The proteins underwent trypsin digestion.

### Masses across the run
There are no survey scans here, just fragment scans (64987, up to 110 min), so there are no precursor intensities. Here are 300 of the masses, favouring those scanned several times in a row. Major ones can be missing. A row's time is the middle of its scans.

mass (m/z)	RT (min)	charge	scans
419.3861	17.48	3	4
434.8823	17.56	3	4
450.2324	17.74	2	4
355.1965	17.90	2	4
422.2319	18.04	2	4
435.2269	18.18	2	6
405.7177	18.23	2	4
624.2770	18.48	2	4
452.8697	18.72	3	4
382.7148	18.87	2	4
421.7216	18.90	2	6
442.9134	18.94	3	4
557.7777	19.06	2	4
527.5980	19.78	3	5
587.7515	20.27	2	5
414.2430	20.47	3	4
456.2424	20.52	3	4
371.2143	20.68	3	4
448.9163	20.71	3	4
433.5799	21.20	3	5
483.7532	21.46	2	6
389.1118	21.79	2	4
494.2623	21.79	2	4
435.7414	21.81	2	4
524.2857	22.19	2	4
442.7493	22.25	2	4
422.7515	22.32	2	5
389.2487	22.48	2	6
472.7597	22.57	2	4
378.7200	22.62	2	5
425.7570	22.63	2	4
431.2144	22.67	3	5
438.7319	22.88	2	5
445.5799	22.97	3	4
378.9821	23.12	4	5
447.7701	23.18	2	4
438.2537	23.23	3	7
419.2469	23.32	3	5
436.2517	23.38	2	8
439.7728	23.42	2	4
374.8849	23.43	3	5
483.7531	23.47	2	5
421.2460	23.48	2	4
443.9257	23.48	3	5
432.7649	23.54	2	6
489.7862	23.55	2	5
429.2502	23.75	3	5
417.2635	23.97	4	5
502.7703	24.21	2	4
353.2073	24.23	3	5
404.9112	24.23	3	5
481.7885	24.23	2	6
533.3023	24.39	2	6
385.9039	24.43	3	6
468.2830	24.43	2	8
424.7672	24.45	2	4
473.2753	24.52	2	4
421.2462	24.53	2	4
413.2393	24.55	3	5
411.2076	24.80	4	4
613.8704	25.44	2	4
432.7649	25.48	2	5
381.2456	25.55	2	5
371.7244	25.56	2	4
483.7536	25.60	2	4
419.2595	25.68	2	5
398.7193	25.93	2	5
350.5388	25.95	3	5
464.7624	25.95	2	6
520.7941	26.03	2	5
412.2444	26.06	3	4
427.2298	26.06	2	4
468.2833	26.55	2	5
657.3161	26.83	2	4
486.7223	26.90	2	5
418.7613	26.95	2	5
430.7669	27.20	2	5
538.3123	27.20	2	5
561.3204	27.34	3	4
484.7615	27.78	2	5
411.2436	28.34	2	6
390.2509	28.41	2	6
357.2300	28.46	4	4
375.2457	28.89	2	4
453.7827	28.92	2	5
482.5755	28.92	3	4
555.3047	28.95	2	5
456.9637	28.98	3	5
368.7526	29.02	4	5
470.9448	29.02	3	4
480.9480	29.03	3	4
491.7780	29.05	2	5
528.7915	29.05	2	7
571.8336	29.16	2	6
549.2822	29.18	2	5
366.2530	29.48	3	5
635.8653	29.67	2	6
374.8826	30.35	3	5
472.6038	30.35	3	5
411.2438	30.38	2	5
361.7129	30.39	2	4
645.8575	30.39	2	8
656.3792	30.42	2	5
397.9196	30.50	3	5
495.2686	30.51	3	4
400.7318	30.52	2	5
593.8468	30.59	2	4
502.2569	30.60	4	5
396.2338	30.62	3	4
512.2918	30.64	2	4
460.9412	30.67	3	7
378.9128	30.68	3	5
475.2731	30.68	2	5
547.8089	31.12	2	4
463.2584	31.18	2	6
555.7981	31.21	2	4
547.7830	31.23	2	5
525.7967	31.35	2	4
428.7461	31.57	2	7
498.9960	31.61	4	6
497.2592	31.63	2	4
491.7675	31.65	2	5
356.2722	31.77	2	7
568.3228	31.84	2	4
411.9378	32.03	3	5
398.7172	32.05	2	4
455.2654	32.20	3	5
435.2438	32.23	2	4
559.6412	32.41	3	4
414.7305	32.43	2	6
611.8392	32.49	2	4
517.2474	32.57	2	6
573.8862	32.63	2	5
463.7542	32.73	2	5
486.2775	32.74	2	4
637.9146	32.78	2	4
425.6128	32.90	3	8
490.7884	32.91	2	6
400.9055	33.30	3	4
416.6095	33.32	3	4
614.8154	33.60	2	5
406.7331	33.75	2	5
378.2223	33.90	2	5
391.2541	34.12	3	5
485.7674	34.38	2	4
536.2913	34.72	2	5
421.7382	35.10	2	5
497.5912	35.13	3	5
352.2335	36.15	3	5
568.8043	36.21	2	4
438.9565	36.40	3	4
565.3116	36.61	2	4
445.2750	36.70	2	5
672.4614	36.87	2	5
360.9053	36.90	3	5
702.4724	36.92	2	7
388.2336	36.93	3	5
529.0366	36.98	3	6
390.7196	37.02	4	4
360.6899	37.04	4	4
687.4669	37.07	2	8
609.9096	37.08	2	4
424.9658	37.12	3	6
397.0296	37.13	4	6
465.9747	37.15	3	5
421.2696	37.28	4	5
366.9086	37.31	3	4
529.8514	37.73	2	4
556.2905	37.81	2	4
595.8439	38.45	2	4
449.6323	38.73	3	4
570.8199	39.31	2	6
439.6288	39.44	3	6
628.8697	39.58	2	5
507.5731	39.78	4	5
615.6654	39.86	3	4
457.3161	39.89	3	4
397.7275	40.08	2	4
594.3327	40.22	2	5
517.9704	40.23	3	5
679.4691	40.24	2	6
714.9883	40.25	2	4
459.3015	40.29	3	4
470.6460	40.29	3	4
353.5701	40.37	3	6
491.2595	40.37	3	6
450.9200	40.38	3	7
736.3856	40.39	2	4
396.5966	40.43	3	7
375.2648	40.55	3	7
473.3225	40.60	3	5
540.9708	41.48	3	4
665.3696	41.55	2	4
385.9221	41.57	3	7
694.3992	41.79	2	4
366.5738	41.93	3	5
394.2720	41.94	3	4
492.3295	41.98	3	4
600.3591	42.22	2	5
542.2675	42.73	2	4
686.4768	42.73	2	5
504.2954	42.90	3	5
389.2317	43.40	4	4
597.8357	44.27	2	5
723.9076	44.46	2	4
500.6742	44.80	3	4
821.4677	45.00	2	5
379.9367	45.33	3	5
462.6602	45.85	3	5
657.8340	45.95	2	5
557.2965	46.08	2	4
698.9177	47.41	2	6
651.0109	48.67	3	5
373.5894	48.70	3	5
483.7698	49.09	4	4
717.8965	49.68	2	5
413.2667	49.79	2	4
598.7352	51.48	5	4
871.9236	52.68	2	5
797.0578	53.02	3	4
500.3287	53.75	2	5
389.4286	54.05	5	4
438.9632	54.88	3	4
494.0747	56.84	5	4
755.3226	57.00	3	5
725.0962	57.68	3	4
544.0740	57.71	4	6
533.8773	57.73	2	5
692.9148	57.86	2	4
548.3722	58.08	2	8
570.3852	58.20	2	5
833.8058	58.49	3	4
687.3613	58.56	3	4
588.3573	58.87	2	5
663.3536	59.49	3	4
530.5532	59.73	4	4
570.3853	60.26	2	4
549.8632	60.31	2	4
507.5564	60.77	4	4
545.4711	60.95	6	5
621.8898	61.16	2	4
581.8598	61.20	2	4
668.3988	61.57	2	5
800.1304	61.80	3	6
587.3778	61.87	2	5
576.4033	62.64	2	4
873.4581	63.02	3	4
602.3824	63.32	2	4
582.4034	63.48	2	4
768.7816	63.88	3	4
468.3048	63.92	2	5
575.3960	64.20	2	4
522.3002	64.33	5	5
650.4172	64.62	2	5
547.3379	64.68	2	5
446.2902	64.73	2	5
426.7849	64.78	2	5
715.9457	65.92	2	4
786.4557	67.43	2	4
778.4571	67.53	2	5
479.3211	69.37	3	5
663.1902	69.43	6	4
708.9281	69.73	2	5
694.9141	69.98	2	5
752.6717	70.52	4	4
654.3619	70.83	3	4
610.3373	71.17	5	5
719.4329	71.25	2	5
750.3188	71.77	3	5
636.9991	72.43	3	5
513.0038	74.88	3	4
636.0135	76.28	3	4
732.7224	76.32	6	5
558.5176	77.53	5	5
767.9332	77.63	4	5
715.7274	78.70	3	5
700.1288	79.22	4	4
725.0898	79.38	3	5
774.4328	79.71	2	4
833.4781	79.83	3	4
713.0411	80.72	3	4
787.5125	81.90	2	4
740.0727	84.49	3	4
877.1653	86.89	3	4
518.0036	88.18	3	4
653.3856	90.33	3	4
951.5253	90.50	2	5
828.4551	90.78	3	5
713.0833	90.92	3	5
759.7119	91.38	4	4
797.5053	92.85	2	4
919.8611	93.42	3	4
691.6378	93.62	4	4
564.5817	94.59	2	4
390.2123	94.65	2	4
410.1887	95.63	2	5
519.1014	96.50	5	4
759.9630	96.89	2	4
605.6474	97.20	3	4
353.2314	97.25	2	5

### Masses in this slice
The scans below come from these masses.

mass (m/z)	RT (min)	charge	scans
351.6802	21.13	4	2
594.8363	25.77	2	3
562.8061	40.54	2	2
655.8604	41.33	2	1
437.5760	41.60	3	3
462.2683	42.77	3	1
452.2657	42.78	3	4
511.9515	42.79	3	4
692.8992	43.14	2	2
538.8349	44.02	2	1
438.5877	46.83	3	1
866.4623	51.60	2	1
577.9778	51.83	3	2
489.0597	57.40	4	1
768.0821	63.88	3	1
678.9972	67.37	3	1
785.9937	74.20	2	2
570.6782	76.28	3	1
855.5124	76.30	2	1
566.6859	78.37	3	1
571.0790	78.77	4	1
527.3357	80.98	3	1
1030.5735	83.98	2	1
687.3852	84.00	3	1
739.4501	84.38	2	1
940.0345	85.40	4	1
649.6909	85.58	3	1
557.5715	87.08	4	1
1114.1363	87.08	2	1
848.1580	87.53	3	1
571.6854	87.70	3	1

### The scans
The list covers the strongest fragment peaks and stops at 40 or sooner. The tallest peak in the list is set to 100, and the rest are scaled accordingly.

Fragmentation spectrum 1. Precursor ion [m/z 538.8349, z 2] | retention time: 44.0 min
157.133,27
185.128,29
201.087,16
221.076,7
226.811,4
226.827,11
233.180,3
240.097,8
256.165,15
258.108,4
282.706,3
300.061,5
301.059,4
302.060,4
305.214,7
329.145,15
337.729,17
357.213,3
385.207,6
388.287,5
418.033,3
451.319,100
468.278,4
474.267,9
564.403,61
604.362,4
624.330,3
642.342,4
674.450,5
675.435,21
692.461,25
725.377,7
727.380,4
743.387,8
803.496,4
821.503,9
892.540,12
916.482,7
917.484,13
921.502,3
What each peak is:
451.319 → y1
564.403 → y2
185.128 → b2
157.133 → a2
692.461 → y3
675.435 → y3-NH3
201.087 → internal-AE
329.145 → internal-AEQ
256.165 → b3
892.540 → y5
821.503 → y4
240.097 → internal-EQ-H2O
305.214 → intact tag
385.207 → b4
674.450 → y3-H2O
258.108 → internal-EQ
803.496 → y4-H2O
357.213 → a4
Likeliest peptide: AIAEQLK(+304.21), probability 99%

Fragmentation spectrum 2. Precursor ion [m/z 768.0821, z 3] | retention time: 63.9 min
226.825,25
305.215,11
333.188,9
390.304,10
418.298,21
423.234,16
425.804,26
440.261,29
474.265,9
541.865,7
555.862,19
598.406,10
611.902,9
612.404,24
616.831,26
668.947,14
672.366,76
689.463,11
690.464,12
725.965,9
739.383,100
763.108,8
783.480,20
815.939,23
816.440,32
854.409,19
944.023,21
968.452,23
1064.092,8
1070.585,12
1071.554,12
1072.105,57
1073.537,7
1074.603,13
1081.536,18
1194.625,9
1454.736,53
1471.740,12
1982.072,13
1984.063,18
What each peak is:
672.366 → y6
816.440 → b14++ M+1
616.831 → b10++
815.939 → b14++
1070.585 → y10
305.215 → intact tag
474.265 → b7++
333.188 → y3
Likeliest peptide: (+304.21)-VGTGRGDAVDIAVDPIEGTR, probability 60%

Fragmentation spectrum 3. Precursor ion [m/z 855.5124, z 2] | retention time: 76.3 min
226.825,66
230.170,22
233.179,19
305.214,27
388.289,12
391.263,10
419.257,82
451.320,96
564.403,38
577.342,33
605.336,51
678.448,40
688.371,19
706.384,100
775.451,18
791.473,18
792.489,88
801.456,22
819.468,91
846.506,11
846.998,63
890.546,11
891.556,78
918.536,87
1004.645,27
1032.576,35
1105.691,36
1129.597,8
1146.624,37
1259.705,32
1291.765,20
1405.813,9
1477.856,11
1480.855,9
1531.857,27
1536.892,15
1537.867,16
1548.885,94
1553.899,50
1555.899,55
What each peak is:
706.384 → b3
451.320 → y1
819.468 → b4
792.489 → y4
918.536 → b5
419.257 → b1
891.556 → y5
846.998 → parent-NH3++
605.336 → b2
678.448 → y3
564.403 → y2
1146.624 → b7
1105.691 → y7
1032.576 → b6
577.342 → a2
1259.705 → b8
305.214 → intact tag
1004.645 → y6
801.456 → b4-H2O
1291.765 → y8
688.371 → b3-H2O
791.473 → a4
890.546 → a5
846.506 → parent-H2O++
391.263 → a1
1129.597 → b7-NH3
Likeliest peptide: (+304.21)-NWTIVNNLK(+304.21), probability 99%

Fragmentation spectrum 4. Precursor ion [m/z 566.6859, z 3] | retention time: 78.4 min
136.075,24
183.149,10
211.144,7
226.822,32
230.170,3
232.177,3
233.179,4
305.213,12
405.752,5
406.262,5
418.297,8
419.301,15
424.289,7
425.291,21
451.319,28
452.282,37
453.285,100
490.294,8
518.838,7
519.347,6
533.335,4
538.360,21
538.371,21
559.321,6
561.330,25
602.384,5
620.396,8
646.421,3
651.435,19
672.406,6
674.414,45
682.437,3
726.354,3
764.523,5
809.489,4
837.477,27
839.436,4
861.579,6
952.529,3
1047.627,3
What each peak is:
674.414 → b4
451.319 → y1
837.477 → b5
561.330 → b3
136.075 → immonium Y
651.435 → y3
305.213 → intact tag
490.294 → b2
861.579 → y5
764.523 → y4
809.489 → a5
533.335 → a3
646.421 → a4
Likeliest peptide: (+304.21)-QGALYPLLSK(+304.21), probability 99%

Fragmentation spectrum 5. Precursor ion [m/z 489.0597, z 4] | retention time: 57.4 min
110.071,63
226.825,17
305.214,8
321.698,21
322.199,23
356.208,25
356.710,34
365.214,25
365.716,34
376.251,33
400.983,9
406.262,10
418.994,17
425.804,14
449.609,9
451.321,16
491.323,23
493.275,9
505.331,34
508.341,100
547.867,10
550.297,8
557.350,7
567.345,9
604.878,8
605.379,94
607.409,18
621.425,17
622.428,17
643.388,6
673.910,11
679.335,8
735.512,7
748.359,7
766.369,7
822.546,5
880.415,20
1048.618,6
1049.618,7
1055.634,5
What each peak is:
508.341 → y2
605.379 → b5++
110.071 → immonium H
491.323 → b3++
607.409 → y3
451.321 → y1
425.804 → b2++
673.910 → b6++
547.867 → b4++
449.609 → b6+++
305.214 → intact tag
Likeliest peptide: (+304.21)-K(+304.21)LMIDHVGK(+304.21), probability 95%

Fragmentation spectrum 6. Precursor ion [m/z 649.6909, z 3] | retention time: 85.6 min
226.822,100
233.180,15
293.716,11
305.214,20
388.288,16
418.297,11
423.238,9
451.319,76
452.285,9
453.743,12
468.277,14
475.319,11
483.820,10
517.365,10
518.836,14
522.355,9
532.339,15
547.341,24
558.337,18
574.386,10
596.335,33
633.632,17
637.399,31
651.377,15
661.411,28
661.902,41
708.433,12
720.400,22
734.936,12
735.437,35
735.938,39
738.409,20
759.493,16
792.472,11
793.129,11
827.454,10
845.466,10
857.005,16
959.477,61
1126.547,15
What each peak is:
451.319 → y1
637.399 → y2
720.400 → b4-H2O
305.214 → intact tag
738.409 → b4
651.377 → b3
1126.547 → b7
708.433 → y3
452.285 → b1
Likeliest peptide: (+304.21)-FQASWSDLAWK(+304.21), probability 95%

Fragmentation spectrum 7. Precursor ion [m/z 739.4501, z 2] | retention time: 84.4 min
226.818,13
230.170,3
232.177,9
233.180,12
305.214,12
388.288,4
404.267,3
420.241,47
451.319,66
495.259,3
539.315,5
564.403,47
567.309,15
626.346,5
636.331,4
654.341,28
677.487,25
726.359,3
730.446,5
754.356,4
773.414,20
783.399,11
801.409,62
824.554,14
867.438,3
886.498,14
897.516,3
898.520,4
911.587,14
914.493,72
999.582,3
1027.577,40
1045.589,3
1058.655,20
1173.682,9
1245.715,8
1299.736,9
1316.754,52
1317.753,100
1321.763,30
What each peak is:
914.493 → b5
451.319 → y1
801.409 → b4
420.241 → b1
564.403 → y2
1027.577 → b6
654.341 → b3
677.487 → y3
1058.655 → y6
773.414 → a4
567.309 → b2
824.554 → y4
886.498 → a5
911.587 → y5
305.214 → intact tag
783.399 → b4-H2O
626.346 → a3
539.315 → a2
730.446 → parent-H2O++
636.331 → b3-H2O
999.582 → a6
495.259 → internal-FSFI
404.267 → y4-NH3++
Likeliest peptide: (+304.21)-DFSFIIK(+304.21), probability 99%

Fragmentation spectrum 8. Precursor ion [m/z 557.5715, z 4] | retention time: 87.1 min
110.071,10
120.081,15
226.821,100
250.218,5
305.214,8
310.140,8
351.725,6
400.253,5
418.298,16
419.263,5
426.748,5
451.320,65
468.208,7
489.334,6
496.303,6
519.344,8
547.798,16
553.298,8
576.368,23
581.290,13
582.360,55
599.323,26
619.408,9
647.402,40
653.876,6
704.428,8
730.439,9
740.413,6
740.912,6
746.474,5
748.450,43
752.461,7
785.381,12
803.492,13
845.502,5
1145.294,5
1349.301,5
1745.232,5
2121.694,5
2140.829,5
What each peak is:
451.320 → y1
582.360 → y2
748.450 → b5
647.402 → b4
576.368 → b3
418.298 → b1
120.081 → immonium F
581.290 → internal-PPDTGI
619.408 → a4
730.439 → b5-H2O
310.140 → internal-PPD
519.344 → b2
305.214 → intact tag
468.208 → internal-PPDTG
752.461 → y4
740.912 → y11++ M+1
740.413 → y11++
845.502 → b6
Likeliest peptide: (+304.21)-LTGATPPDTGIFGIMK(+304.21), probability 99%

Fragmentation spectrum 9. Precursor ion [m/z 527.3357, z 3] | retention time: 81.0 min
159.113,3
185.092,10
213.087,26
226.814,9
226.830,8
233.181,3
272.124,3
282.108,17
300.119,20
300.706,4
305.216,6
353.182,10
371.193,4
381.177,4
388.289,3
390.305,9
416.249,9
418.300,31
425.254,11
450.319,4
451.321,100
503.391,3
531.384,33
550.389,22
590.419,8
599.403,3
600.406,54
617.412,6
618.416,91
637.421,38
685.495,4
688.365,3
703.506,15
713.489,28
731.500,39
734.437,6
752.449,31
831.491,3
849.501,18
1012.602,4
What each peak is:
451.321 → y1
618.416 → b3
600.406 → b3-H2O
731.500 → b4
637.421 → y3
531.384 → b2
418.300 → b1
752.449 → y4
713.489 → b4-H2O
213.087 → internal-PD
550.389 → y2
300.119 → internal-PDS
849.501 → y5
282.108 → internal-PDS-H2O
703.506 → a4
425.254 → y5++
185.092 → internal-PD-CO
390.305 → a1
416.249 → y5-H2O++
590.419 → a3
305.216 → intact tag
734.437 → y4-H2O
1012.602 → b7-H2O
831.491 → y5-H2O
503.391 → a2
Likeliest peptide: (+304.21)-LLSLPDSVK(+304.21), probability 99%

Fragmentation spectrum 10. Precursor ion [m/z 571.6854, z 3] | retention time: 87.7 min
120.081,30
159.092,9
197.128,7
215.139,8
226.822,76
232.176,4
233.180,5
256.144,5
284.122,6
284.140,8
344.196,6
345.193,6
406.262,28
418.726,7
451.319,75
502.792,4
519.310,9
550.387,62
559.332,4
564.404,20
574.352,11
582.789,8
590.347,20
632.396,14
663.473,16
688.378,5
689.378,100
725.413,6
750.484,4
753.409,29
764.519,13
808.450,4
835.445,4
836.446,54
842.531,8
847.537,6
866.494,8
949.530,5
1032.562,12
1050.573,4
What each peak is:
689.378 → b4
451.319 → y1
550.387 → y2
836.446 → b5
120.081 → immonium F
406.262 → b1
663.473 → y3
764.519 → y4
1032.562 → b7-H2O
574.352 → b3
215.139 → internal-LT
197.128 → internal-LT-H2O
284.122 → internal-PAD
949.530 → b6
808.450 → a5
1050.573 → b7
Likeliest peptide: (+304.21)-TPADFLTLVK(+304.21), probability 99%

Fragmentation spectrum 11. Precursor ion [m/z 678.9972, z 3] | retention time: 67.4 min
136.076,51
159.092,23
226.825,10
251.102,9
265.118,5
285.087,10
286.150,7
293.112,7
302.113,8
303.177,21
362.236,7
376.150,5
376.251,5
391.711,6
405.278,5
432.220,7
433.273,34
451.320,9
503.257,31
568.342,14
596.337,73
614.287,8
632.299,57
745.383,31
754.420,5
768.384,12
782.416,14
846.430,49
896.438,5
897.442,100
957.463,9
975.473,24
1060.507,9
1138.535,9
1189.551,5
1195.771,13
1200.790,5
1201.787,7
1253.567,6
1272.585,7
What each peak is:
897.442 → b5
596.337 → b3
632.299 → y5
136.076 → immonium Y
846.430 → y7
433.273 → b2
745.383 → y6
503.257 → y4
975.473 → y8
159.092 → immonium W
303.177 → y2
568.342 → a3
782.416 → b4
1138.535 → y9
957.463 → y8-H2O
1060.507 → b6
614.287 → y5-H2O
302.113 → internal-WD
286.150 → y2-NH3
293.112 → internal-YE
432.220 → y3
362.236 → b1
1272.585 → b8-H2O
1253.567 → y10
754.420 → a4
405.278 → a2
265.118 → internal-YE-CO
1189.551 → b7
Likeliest peptide: (+304.21)-GAYWDYETIEAEQR, probability 99%

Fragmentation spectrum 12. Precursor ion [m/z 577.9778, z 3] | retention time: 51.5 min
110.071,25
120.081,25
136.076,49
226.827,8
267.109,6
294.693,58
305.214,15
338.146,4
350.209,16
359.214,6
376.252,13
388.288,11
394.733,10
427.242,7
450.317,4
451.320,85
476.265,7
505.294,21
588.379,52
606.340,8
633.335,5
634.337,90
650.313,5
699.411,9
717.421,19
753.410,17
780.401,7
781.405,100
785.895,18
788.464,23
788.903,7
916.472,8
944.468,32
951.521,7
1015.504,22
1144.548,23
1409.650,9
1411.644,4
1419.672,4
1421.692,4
What each peak is:
781.405 → b4
634.337 → b3
451.320 → y1
294.693 → y2++
588.379 → y2
136.076 → immonium Y
944.468 → b5
120.081 → immonium F
110.071 → immonium H
1144.548 → b7
788.464 → y4
1015.504 → b6
505.294 → b2
717.421 → y3
753.410 → a4
350.209 → y3-H2O++
305.214 → intact tag
376.252 → b1
394.733 → y4++
699.411 → y3-H2O
916.472 → a5
606.340 → a3
476.265 → y5++
951.521 → y5
267.109 → internal-EH
359.214 → y3++
338.146 → internal-AEH
Likeliest peptide: (+304.21)-AEEFYAEHK(+304.21), probability 99%

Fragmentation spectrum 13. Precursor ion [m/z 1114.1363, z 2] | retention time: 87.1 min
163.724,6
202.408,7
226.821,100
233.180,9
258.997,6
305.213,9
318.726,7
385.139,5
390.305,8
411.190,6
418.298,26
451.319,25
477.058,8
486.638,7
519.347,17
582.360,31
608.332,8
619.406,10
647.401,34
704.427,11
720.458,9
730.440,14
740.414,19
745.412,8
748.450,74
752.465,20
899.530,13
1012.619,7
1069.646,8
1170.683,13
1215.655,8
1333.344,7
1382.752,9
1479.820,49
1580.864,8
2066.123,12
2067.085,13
Same neutral mass as scan 8, at another charge and at about the same time. Shared peaks include scan 8's b1, b2, b4, b5, y1, y2, y4 and y11++.
What each peak is:
748.450 → b5
1479.820 → y11
647.401 → b4
582.360 → y2
418.298 → b1
451.319 → y1
752.465 → y4
740.414 → y11++
519.347 → b2
730.440 → b5-H2O
1170.683 → y8
899.530 → y5
619.406 → a4
1382.752 → y10
720.458 → a5
305.213 → intact tag
390.305 → a1
1580.864 → y12
1215.655 → b10
1069.646 → y7
1012.619 → y6
411.190 → internal-TPPD
Likeliest peptide: (+304.21)-LTGATPPDTGIFGIMK(+304.21), probability 99%

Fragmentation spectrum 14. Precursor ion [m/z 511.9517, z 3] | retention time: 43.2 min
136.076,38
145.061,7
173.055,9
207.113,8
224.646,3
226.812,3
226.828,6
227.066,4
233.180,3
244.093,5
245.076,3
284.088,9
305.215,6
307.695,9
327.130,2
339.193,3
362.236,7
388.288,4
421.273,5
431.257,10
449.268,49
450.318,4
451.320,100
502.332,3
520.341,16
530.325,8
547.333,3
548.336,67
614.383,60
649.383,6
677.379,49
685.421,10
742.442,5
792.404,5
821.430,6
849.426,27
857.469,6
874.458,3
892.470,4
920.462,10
What each peak is:
451.320 → y1
548.336 → b3
614.383 → y2
677.379 → b4
449.268 → b2
136.076 → immonium Y
849.426 → b6
520.341 → a3
685.421 → y3
431.257 → b2-H2O
920.462 → b7
307.695 → y2++
173.055 → internal-N(+0.98)G
530.325 → b3-H2O
145.061 → internal-N(+0.98)G-CO
362.236 → b1
305.215 → intact tag
821.430 → a6
649.383 → a4
857.469 → y5
421.273 → a2
792.404 → b5
742.442 → y4
244.093 → internal-N(+0.98)GA
892.470 → a7
227.066 → internal-EN(+0.98)-H2O
245.076 → internal-EN(+0.98)
Likeliest peptide: (+304.21)-GSVEN(+0.98)GAYK(+304.21), probability 99%

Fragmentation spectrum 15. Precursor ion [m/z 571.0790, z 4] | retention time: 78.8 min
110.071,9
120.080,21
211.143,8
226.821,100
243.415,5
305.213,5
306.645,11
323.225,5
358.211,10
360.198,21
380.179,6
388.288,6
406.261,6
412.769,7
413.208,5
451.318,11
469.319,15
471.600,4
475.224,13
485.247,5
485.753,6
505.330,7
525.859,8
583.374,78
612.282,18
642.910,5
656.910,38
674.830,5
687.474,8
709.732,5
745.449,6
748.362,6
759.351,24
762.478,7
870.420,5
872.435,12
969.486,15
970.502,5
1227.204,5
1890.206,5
What each peak is:
583.374 → b5++
656.910 → b6++
759.351 → y6
120.080 → immonium F
360.198 → y3
612.282 → y5
469.319 → b3++
969.486 → y8
475.224 → y4
872.435 → y7
306.645 → y5++
358.211 → internal-FPL
110.071 → immonium H
211.143 → internal-PL
525.859 → b4++
505.330 → b2
380.179 → y6++
406.261 → b1
485.753 → y8++ M+1
305.213 → intact tag
485.247 → y8++
Likeliest peptide: (+304.21)-TVK(+304.21)LDFPLFHDQGR, probability 99%

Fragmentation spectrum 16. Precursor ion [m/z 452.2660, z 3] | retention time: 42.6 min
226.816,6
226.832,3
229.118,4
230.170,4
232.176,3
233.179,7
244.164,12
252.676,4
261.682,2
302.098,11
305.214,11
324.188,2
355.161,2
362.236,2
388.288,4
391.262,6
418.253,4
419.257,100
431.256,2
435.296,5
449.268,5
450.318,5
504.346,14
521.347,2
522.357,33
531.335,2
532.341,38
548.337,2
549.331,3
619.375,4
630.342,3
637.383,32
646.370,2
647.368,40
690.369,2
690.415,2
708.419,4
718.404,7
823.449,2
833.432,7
What each peak is:
419.257 → b1
647.368 → b3
522.357 → y2
504.346 → y2-H2O
305.214 → intact tag
833.432 → b5
391.262 → a1
619.375 → a3
229.118 → internal-EV
708.419 → y4
630.342 → b3-NH3
261.682 → y2++
690.415 → y4-H2O
Likeliest peptide: (+304.21)-NEVEGAK(+304.21), probability 65%

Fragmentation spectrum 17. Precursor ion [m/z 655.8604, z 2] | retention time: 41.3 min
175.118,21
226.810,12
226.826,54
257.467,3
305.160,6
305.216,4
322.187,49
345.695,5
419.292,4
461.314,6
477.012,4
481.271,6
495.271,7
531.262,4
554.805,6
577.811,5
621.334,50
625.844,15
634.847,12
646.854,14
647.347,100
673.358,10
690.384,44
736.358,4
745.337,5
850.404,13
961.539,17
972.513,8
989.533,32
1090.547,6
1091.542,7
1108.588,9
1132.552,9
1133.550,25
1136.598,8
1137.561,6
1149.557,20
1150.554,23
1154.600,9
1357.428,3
What each peak is:
647.347 → parent-NH3++
621.334 → y5
322.187 → y2
690.384 → b4
989.533 → b7
175.118 → y1
961.539 → a7
646.854 → parent-H2O++
850.404 → y8
673.358 → b4-NH3
1136.598 → b8
972.513 → b7-NH3
495.271 → b7++
305.160 → y2-NH3
461.314 → b1
345.695 → b4++
305.216 → intact tag
736.358 → y6
Likeliest peptide: (+304.21)-RGGDLGEFR, probability 98%

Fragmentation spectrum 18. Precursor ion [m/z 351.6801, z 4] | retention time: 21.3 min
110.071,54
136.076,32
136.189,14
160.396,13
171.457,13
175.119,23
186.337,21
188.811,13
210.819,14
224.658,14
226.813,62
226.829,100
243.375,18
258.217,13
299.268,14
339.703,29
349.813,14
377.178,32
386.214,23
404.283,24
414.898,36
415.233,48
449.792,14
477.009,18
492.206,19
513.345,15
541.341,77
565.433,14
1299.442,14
What each peak is:
541.341 → b2
110.071 → immonium H
136.076 → immonium Y
377.178 → y3
339.703 → b3++
404.283 → b1
175.119 → y1
492.206 → y4
513.345 → a2
Likeliest peptide: (+304.21)-VHHAYDSDR, probability 99%

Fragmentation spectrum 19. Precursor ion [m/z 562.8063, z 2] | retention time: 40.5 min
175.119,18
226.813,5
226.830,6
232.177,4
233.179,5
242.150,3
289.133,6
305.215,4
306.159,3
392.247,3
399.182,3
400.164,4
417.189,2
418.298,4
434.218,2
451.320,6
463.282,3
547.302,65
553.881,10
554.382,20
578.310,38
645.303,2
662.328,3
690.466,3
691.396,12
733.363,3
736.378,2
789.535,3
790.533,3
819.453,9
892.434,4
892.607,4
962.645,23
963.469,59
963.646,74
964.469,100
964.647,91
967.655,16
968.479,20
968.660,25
What each peak is:
547.302 → y4
578.310 → b3
175.119 → y1
691.396 → b4
819.453 → b5
289.133 → y2-NH3
305.215 → intact tag
306.159 → y2
392.247 → b1
463.282 → b2
733.363 → y6
662.328 → y5
417.189 → y3-NH3
434.218 → y3
645.303 → y5-NH3
Likeliest peptide: (+304.21)-SADIQMR, probability 99%

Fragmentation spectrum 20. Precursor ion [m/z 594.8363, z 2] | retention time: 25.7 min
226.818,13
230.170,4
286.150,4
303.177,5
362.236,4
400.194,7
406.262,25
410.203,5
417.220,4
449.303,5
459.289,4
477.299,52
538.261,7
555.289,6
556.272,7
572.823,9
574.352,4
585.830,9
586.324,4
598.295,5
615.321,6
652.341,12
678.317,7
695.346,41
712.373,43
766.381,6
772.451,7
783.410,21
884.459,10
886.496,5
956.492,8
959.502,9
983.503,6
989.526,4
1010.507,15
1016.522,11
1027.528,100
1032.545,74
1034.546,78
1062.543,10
What each peak is:
477.299 → b2
712.373 → y6
695.346 → y6-NH3
406.262 → b1
783.410 → y7
585.830 → parent-H2O++
538.261 → internal-PPTNQ
772.451 → b5
400.194 → y3-NH3
615.321 → y5
766.381 → y7-NH3
449.303 → a2
886.496 → b6
303.177 → y2
410.203 → internal-PPTN
598.295 → y5-NH3
586.324 → parent-NH3++
459.289 → b2-H2O
286.150 → y2-NH3
417.220 → y3
574.352 → b3
Likeliest peptide: (+304.21)-TAPPTNQR, probability 99%

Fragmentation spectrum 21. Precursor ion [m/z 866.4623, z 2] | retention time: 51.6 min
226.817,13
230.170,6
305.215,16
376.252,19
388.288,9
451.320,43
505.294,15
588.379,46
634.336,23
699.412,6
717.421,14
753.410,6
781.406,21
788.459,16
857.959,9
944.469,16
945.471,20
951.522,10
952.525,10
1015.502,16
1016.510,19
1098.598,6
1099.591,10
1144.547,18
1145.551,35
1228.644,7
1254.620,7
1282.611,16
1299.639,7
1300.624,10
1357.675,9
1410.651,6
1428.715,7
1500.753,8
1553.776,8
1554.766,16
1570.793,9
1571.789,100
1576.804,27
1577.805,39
Same neutral mass as scan 12, in a different charge state and at about the same time. Shared peaks include scan 12's b5, b6, b7, y1, y2, y3, y4 and y5.
What each peak is:
588.379 → y2
451.320 → y1
634.336 → b3
781.406 → b4
376.252 → b1
1016.510 → b6 M+1
1144.547 → b7
305.215 → intact tag
788.459 → y4
944.469 → b5
1015.502 → b6
505.294 → b2
717.421 → y3
952.525 → y5 M+1
951.522 → y5
753.410 → a4
1098.598 → y6
699.412 → y3-H2O
Likeliest peptide: (+304.21)-AEEFYAEHK(+304.21), probability 99%

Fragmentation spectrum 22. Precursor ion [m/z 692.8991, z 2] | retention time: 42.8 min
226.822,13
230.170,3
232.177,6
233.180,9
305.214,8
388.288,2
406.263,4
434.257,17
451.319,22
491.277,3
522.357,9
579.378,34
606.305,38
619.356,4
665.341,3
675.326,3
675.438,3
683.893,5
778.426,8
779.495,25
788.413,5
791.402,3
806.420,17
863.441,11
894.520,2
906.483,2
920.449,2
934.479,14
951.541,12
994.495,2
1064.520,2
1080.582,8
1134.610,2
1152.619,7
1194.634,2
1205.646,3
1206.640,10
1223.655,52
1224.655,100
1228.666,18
What each peak is:
606.305 → b3
579.378 → y3
779.495 → y5
451.319 → y1
806.420 → b5
434.257 → b1
934.479 → b7
951.541 → y7
863.441 → b6
522.357 → y2
305.214 → intact tag
778.426 → a5
788.413 → b5-H2O
683.893 → parent-H2O++
406.263 → a1
675.438 → y4-NH3
675.326 → b4-H2O
491.277 → b2
906.483 → a7
894.520 → y6
Likeliest peptide: (+304.21)-EGDSIGAK(+304.21), probability 99%

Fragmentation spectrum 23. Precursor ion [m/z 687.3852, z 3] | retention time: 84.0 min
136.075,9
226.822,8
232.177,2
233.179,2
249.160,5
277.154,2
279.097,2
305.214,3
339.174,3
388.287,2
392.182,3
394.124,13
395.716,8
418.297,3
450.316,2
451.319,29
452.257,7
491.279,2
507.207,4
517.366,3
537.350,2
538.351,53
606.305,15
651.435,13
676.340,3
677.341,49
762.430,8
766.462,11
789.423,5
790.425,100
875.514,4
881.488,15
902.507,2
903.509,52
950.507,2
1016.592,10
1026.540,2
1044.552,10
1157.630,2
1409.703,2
What each peak is:
790.425 → b5
538.351 → y2
903.509 → b6
677.341 → b4
451.319 → y1
881.488 → y5
606.305 → b3
651.435 → y3
394.124 → internal-YDD
766.462 → y4
1016.592 → b7
1044.552 → y6
136.075 → immonium Y
762.430 → a5
249.160 → internal-IY-CO
507.207 → internal-IYDD
875.514 → a6
392.182 → internal-IYD
305.214 → intact tag
279.097 → internal-YD
277.154 → internal-IY
1157.630 → y7
1026.540 → y6-H2O
491.279 → b2
1409.703 → b10
Likeliest peptide: (+304.21)-GEDALIIYDDLSK(+304.21), probability 99%

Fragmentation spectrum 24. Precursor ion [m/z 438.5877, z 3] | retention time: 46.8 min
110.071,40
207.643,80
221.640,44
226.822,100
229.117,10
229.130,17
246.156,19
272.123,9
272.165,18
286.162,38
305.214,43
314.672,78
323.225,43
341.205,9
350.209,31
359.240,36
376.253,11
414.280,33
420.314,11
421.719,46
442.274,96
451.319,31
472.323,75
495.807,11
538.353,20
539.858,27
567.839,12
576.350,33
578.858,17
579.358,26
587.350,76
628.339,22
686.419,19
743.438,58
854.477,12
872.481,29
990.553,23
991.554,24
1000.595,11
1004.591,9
What each peak is:
442.274 → b1
314.672 → b3++
587.350 → y5
472.323 → y4
743.438 → y7
421.719 → b5++
221.640 → b1++
305.214 → intact tag
110.071 → immonium H
286.162 → b2++
359.240 → y3
414.280 → a1
872.481 → y8
628.339 → b3
686.419 → y6
246.156 → y2
229.130 → y2-NH3
854.477 → y8-H2O
229.117 → internal-DL
272.123 → internal-GVD
Likeliest peptide: (+304.21)-HEGVDLIAR, probability 99%

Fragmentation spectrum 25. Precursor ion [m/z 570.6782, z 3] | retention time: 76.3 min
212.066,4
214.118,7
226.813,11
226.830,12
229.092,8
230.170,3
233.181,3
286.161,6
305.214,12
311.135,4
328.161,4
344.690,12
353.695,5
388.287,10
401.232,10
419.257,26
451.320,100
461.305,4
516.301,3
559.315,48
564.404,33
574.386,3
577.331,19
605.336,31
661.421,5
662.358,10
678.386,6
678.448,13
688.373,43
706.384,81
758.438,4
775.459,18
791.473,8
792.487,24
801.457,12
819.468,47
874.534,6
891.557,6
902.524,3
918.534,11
The same neutral mass as scan 3, at another charge and at about the same time. The peaks in common include scan 3's b3, b4, b5, y1, y2, y3, y4 and y5.
What each peak is:
451.320 → y1
706.384 → b3
819.468 → b4
688.373 → b3-H2O
564.404 → y2
605.336 → b2
419.257 → b1
792.487 → y4
775.459 → y4-NH3
678.448 → y3
801.457 → b4-H2O
305.214 → intact tag
918.534 → b5
229.092 → internal-NN
791.473 → a4
214.118 → internal-VN
891.557 → y5
678.386 → a3
874.534 → y5-NH3
661.421 → y3-NH3
328.161 → internal-VNN
Likeliest peptide: (+304.21)-NWTIVNNLK(+304.21), probability 99%

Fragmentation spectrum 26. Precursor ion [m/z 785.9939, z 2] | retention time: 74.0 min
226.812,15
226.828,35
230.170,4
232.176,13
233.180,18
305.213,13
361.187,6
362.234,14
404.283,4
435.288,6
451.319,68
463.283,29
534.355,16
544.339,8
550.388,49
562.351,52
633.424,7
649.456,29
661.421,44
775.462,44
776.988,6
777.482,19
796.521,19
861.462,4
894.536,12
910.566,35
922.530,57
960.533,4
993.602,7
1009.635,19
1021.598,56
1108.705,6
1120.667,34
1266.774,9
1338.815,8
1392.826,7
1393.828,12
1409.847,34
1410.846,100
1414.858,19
What each peak is:
451.319 → y1
922.530 → b6
1021.598 → b7
562.351 → b3
550.388 → y2
661.421 → b4
775.462 → b5
910.566 → y5
1120.667 → b8
649.456 → y3
463.283 → b2
1009.635 → y6
796.521 → y4
777.482 → parent-NH3++
534.355 → a3
362.234 → b1
305.213 → intact tag
894.536 → a6
544.339 → b3-H2O
993.602 → a7
633.424 → a4
776.988 → parent-H2O++
361.187 → internal-VNF
435.288 → a2
1108.705 → y7
Likeliest peptide: (+304.21)-GTVVNFVVK(+304.21), probability 99%

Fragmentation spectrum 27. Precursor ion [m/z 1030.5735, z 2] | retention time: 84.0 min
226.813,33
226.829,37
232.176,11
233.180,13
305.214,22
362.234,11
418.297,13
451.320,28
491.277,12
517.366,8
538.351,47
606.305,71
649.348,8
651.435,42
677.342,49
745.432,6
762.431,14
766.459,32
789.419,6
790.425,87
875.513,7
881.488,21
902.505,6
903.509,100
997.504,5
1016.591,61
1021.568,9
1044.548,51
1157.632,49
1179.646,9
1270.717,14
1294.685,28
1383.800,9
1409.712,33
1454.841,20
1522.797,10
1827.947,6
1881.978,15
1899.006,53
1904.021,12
The same neutral mass as scan 23, at another charge and at about the same time. Shared peaks include that scan's b10, y1, y2, y3, y4, y5, y6 and y7.
What each peak is:
903.509 → b6
790.425 → b5
606.305 → b3
1016.591 → b7
1044.548 → y6
677.342 → b4
1157.632 → y7
538.351 → y2
651.435 → y3
1409.712 → b10
766.459 → y4
1294.685 → b9
451.320 → y1
305.214 → intact tag
881.488 → y5
1454.841 → y10
762.431 → a5
1270.717 → y8
491.277 → b2
362.234 → b1
1522.797 → b11
1021.568 → parent-H2O++
1383.800 → y9
1179.646 → b8
649.348 → a4
875.513 → a6
Likeliest peptide: (+304.21)-GEDALIIYDDLSK(+304.21), probability 99%

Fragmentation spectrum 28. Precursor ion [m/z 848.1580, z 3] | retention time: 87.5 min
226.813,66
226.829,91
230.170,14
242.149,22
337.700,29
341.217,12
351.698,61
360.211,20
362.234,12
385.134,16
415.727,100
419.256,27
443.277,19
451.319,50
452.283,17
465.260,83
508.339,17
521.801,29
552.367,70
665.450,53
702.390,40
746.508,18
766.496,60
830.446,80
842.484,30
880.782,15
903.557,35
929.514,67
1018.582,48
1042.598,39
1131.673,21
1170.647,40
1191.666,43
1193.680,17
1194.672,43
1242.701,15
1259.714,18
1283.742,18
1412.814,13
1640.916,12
What each peak is:
830.446 → b5
552.367 → y2
929.514 → b6
766.496 → y4
665.450 → y3
451.319 → y1
1018.582 → y6
1170.647 → b8
702.390 → b4
1042.598 → b7
903.557 → y5
842.484 → parent-NH3+++
419.256 → b2
242.149 → internal-LQ
1131.673 → y7
443.277 → y5-H2O++
1259.714 → y8
1283.742 → b9
452.283 → y5++
1242.701 → y8-NH3
341.217 → internal-QVL
362.234 → b1
Likeliest peptide: (+304.21)-GGPWQVLQIQIDHTITK(+304.21), probability 99%

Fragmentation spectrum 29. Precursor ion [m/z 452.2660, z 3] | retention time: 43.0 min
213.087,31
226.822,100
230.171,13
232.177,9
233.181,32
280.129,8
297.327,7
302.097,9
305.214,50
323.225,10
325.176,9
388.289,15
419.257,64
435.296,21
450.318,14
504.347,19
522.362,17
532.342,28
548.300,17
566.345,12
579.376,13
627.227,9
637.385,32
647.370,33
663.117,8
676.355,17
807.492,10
What each peak is:
419.257 → b1
305.214 → intact tag
647.370 → b3
504.347 → y2-H2O
548.300 → b2
522.362 → y2
579.376 → y3
807.492 → y5
Likeliest peptide: (+304.21)-NEVEGAK(+304.21), probability 98%

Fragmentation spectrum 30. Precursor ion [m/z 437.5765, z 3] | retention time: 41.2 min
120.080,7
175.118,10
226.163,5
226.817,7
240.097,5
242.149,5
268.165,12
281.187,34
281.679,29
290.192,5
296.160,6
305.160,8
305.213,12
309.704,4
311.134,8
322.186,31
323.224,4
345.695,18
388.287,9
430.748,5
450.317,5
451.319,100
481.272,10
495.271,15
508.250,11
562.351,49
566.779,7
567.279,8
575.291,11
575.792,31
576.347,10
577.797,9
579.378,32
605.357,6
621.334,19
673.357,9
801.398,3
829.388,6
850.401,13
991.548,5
The same neutral mass as scan 17, at another charge and at about the same time. The peaks in common include scan 17's b4++, b7++, y1, y2, y5 and y8.
What each peak is:
322.186 → y2
621.334 → y5
345.695 → b4++
495.271 → b7++
850.401 → y8
305.213 → intact tag
508.250 → y4
175.118 → y1
673.357 → b4-NH3
305.160 → y2-NH3
120.080 → immonium F
430.748 → b6++
Likeliest peptide: (+304.21)-RGGDLGEFR, probability 99%

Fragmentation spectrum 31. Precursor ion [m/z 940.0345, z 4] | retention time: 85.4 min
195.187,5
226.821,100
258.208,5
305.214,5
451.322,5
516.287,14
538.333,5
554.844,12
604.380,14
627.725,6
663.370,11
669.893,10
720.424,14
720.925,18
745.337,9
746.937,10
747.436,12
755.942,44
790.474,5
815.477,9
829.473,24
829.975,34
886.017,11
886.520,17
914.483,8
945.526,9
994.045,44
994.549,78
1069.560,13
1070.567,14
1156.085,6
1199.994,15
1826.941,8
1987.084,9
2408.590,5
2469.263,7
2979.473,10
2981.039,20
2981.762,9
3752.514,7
What each peak is:
994.549 → y14++ M+1
755.942 → b8++
994.045 → y14++
829.975 → b9++ M+1
829.473 → b9++
720.925 → b7++ M+1
886.520 → b10++ M+1
604.380 → b5++
720.424 → b7++
1070.567 → y9 M+1
516.287 → y4
1069.560 → y9
554.844 → b4++
747.436 → b8-H2O++ M+1
886.017 → b10++
746.937 → b8-H2O++
669.893 → b6++
1987.084 → y14
945.526 → y13++
305.214 → intact tag
790.474 → internal-PPYK(+304.21)
Likeliest peptide: (+304.21)-LK(+304.21)EEVMTAFIPPYK(+304.21)QPLVEDNNIR, probability 90%

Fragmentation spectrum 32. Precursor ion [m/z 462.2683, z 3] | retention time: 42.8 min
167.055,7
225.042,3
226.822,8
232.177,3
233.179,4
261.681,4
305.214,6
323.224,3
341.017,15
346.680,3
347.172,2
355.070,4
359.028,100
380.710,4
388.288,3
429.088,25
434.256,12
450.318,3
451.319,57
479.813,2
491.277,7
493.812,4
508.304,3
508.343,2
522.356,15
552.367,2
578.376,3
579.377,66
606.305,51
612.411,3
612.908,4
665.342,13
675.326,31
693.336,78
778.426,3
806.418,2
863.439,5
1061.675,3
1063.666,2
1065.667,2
The same neutral mass as scan 22, in a different charge state and at about the same time. The peaks in common include scan 22's b1, b2, b3, b5, b6, y1, y2 and y3.
What each peak is:
693.336 → b4
579.377 → y3
451.319 → y1
606.305 → b3
675.326 → b4-H2O
522.356 → y2
665.342 → a4
434.256 → b1
491.277 → b2
305.214 → intact tag
863.439 → b6
261.681 → y2++
778.426 → a5
806.418 → b5
Likeliest peptide: (+304.21)-EGDSIGAK(+304.21), probability 99%

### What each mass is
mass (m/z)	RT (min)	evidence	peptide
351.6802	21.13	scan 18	(+304.21)-VHHAYDSDR
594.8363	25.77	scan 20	(+304.21)-TAPPTNQR
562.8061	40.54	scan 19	(+304.21)-SADIQMR
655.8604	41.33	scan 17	(+304.21)-RGGDLGEFR
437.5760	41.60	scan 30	(+304.21)-RGGDLGEFR
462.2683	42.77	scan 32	(+304.21)-EGDSIGAK(+304.21)
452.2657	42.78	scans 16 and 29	(+304.21)-NEVEGAK(+304.21)
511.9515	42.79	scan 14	(+304.21)-GSVEN(+0.98)GAYK(+304.21)
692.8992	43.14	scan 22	(+304.21)-EGDSIGAK(+304.21)
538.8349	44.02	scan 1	AIAEQLK(+304.21)
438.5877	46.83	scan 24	(+304.21)-HEGVDLIAR
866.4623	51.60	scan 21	(+304.21)-AEEFYAEHK(+304.21)
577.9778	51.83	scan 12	(+304.21)-AEEFYAEHK(+304.21)
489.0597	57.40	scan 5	(+304.21)-K(+304.21)LMIDHVGK(+304.21)
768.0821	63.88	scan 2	(+304.21)-VGTGRGDAVDIAVDPIEGTR (uncertain)
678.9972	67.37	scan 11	(+304.21)-GAYWDYETIEAEQR
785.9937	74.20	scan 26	(+304.21)-GTVVNFVVK(+304.21)
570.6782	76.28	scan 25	(+304.21)-NWTIVNNLK(+304.21)
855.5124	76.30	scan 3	(+304.21)-NWTIVNNLK(+304.21)
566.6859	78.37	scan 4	(+304.21)-QGALYPLLSK(+304.21)
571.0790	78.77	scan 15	(+304.21)-TVK(+304.21)LDFPLFHDQGR
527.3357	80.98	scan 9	(+304.21)-LLSLPDSVK(+304.21)
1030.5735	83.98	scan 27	(+304.21)-GEDALIIYDDLSK(+304.21)
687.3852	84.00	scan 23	(+304.21)-GEDALIIYDDLSK(+304.21)
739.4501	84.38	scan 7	(+304.21)-DFSFIIK(+304.21)
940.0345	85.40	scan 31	(+304.21)-LK(+304.21)EEVMTAFIPPYK(+304.21)QPLVEDNNIR
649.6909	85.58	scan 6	(+304.21)-FQASWSDLAWK(+304.21)
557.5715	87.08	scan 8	(+304.21)-LTGATPPDTGIFGIMK(+304.21)
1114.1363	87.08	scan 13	(+304.21)-LTGATPPDTGIFGIMK(+304.21)
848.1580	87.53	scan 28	(+304.21)-GGPWQVLQIQIDHTITK(+304.21)
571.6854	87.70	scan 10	(+304.21)-TPADFLTLVK(+304.21)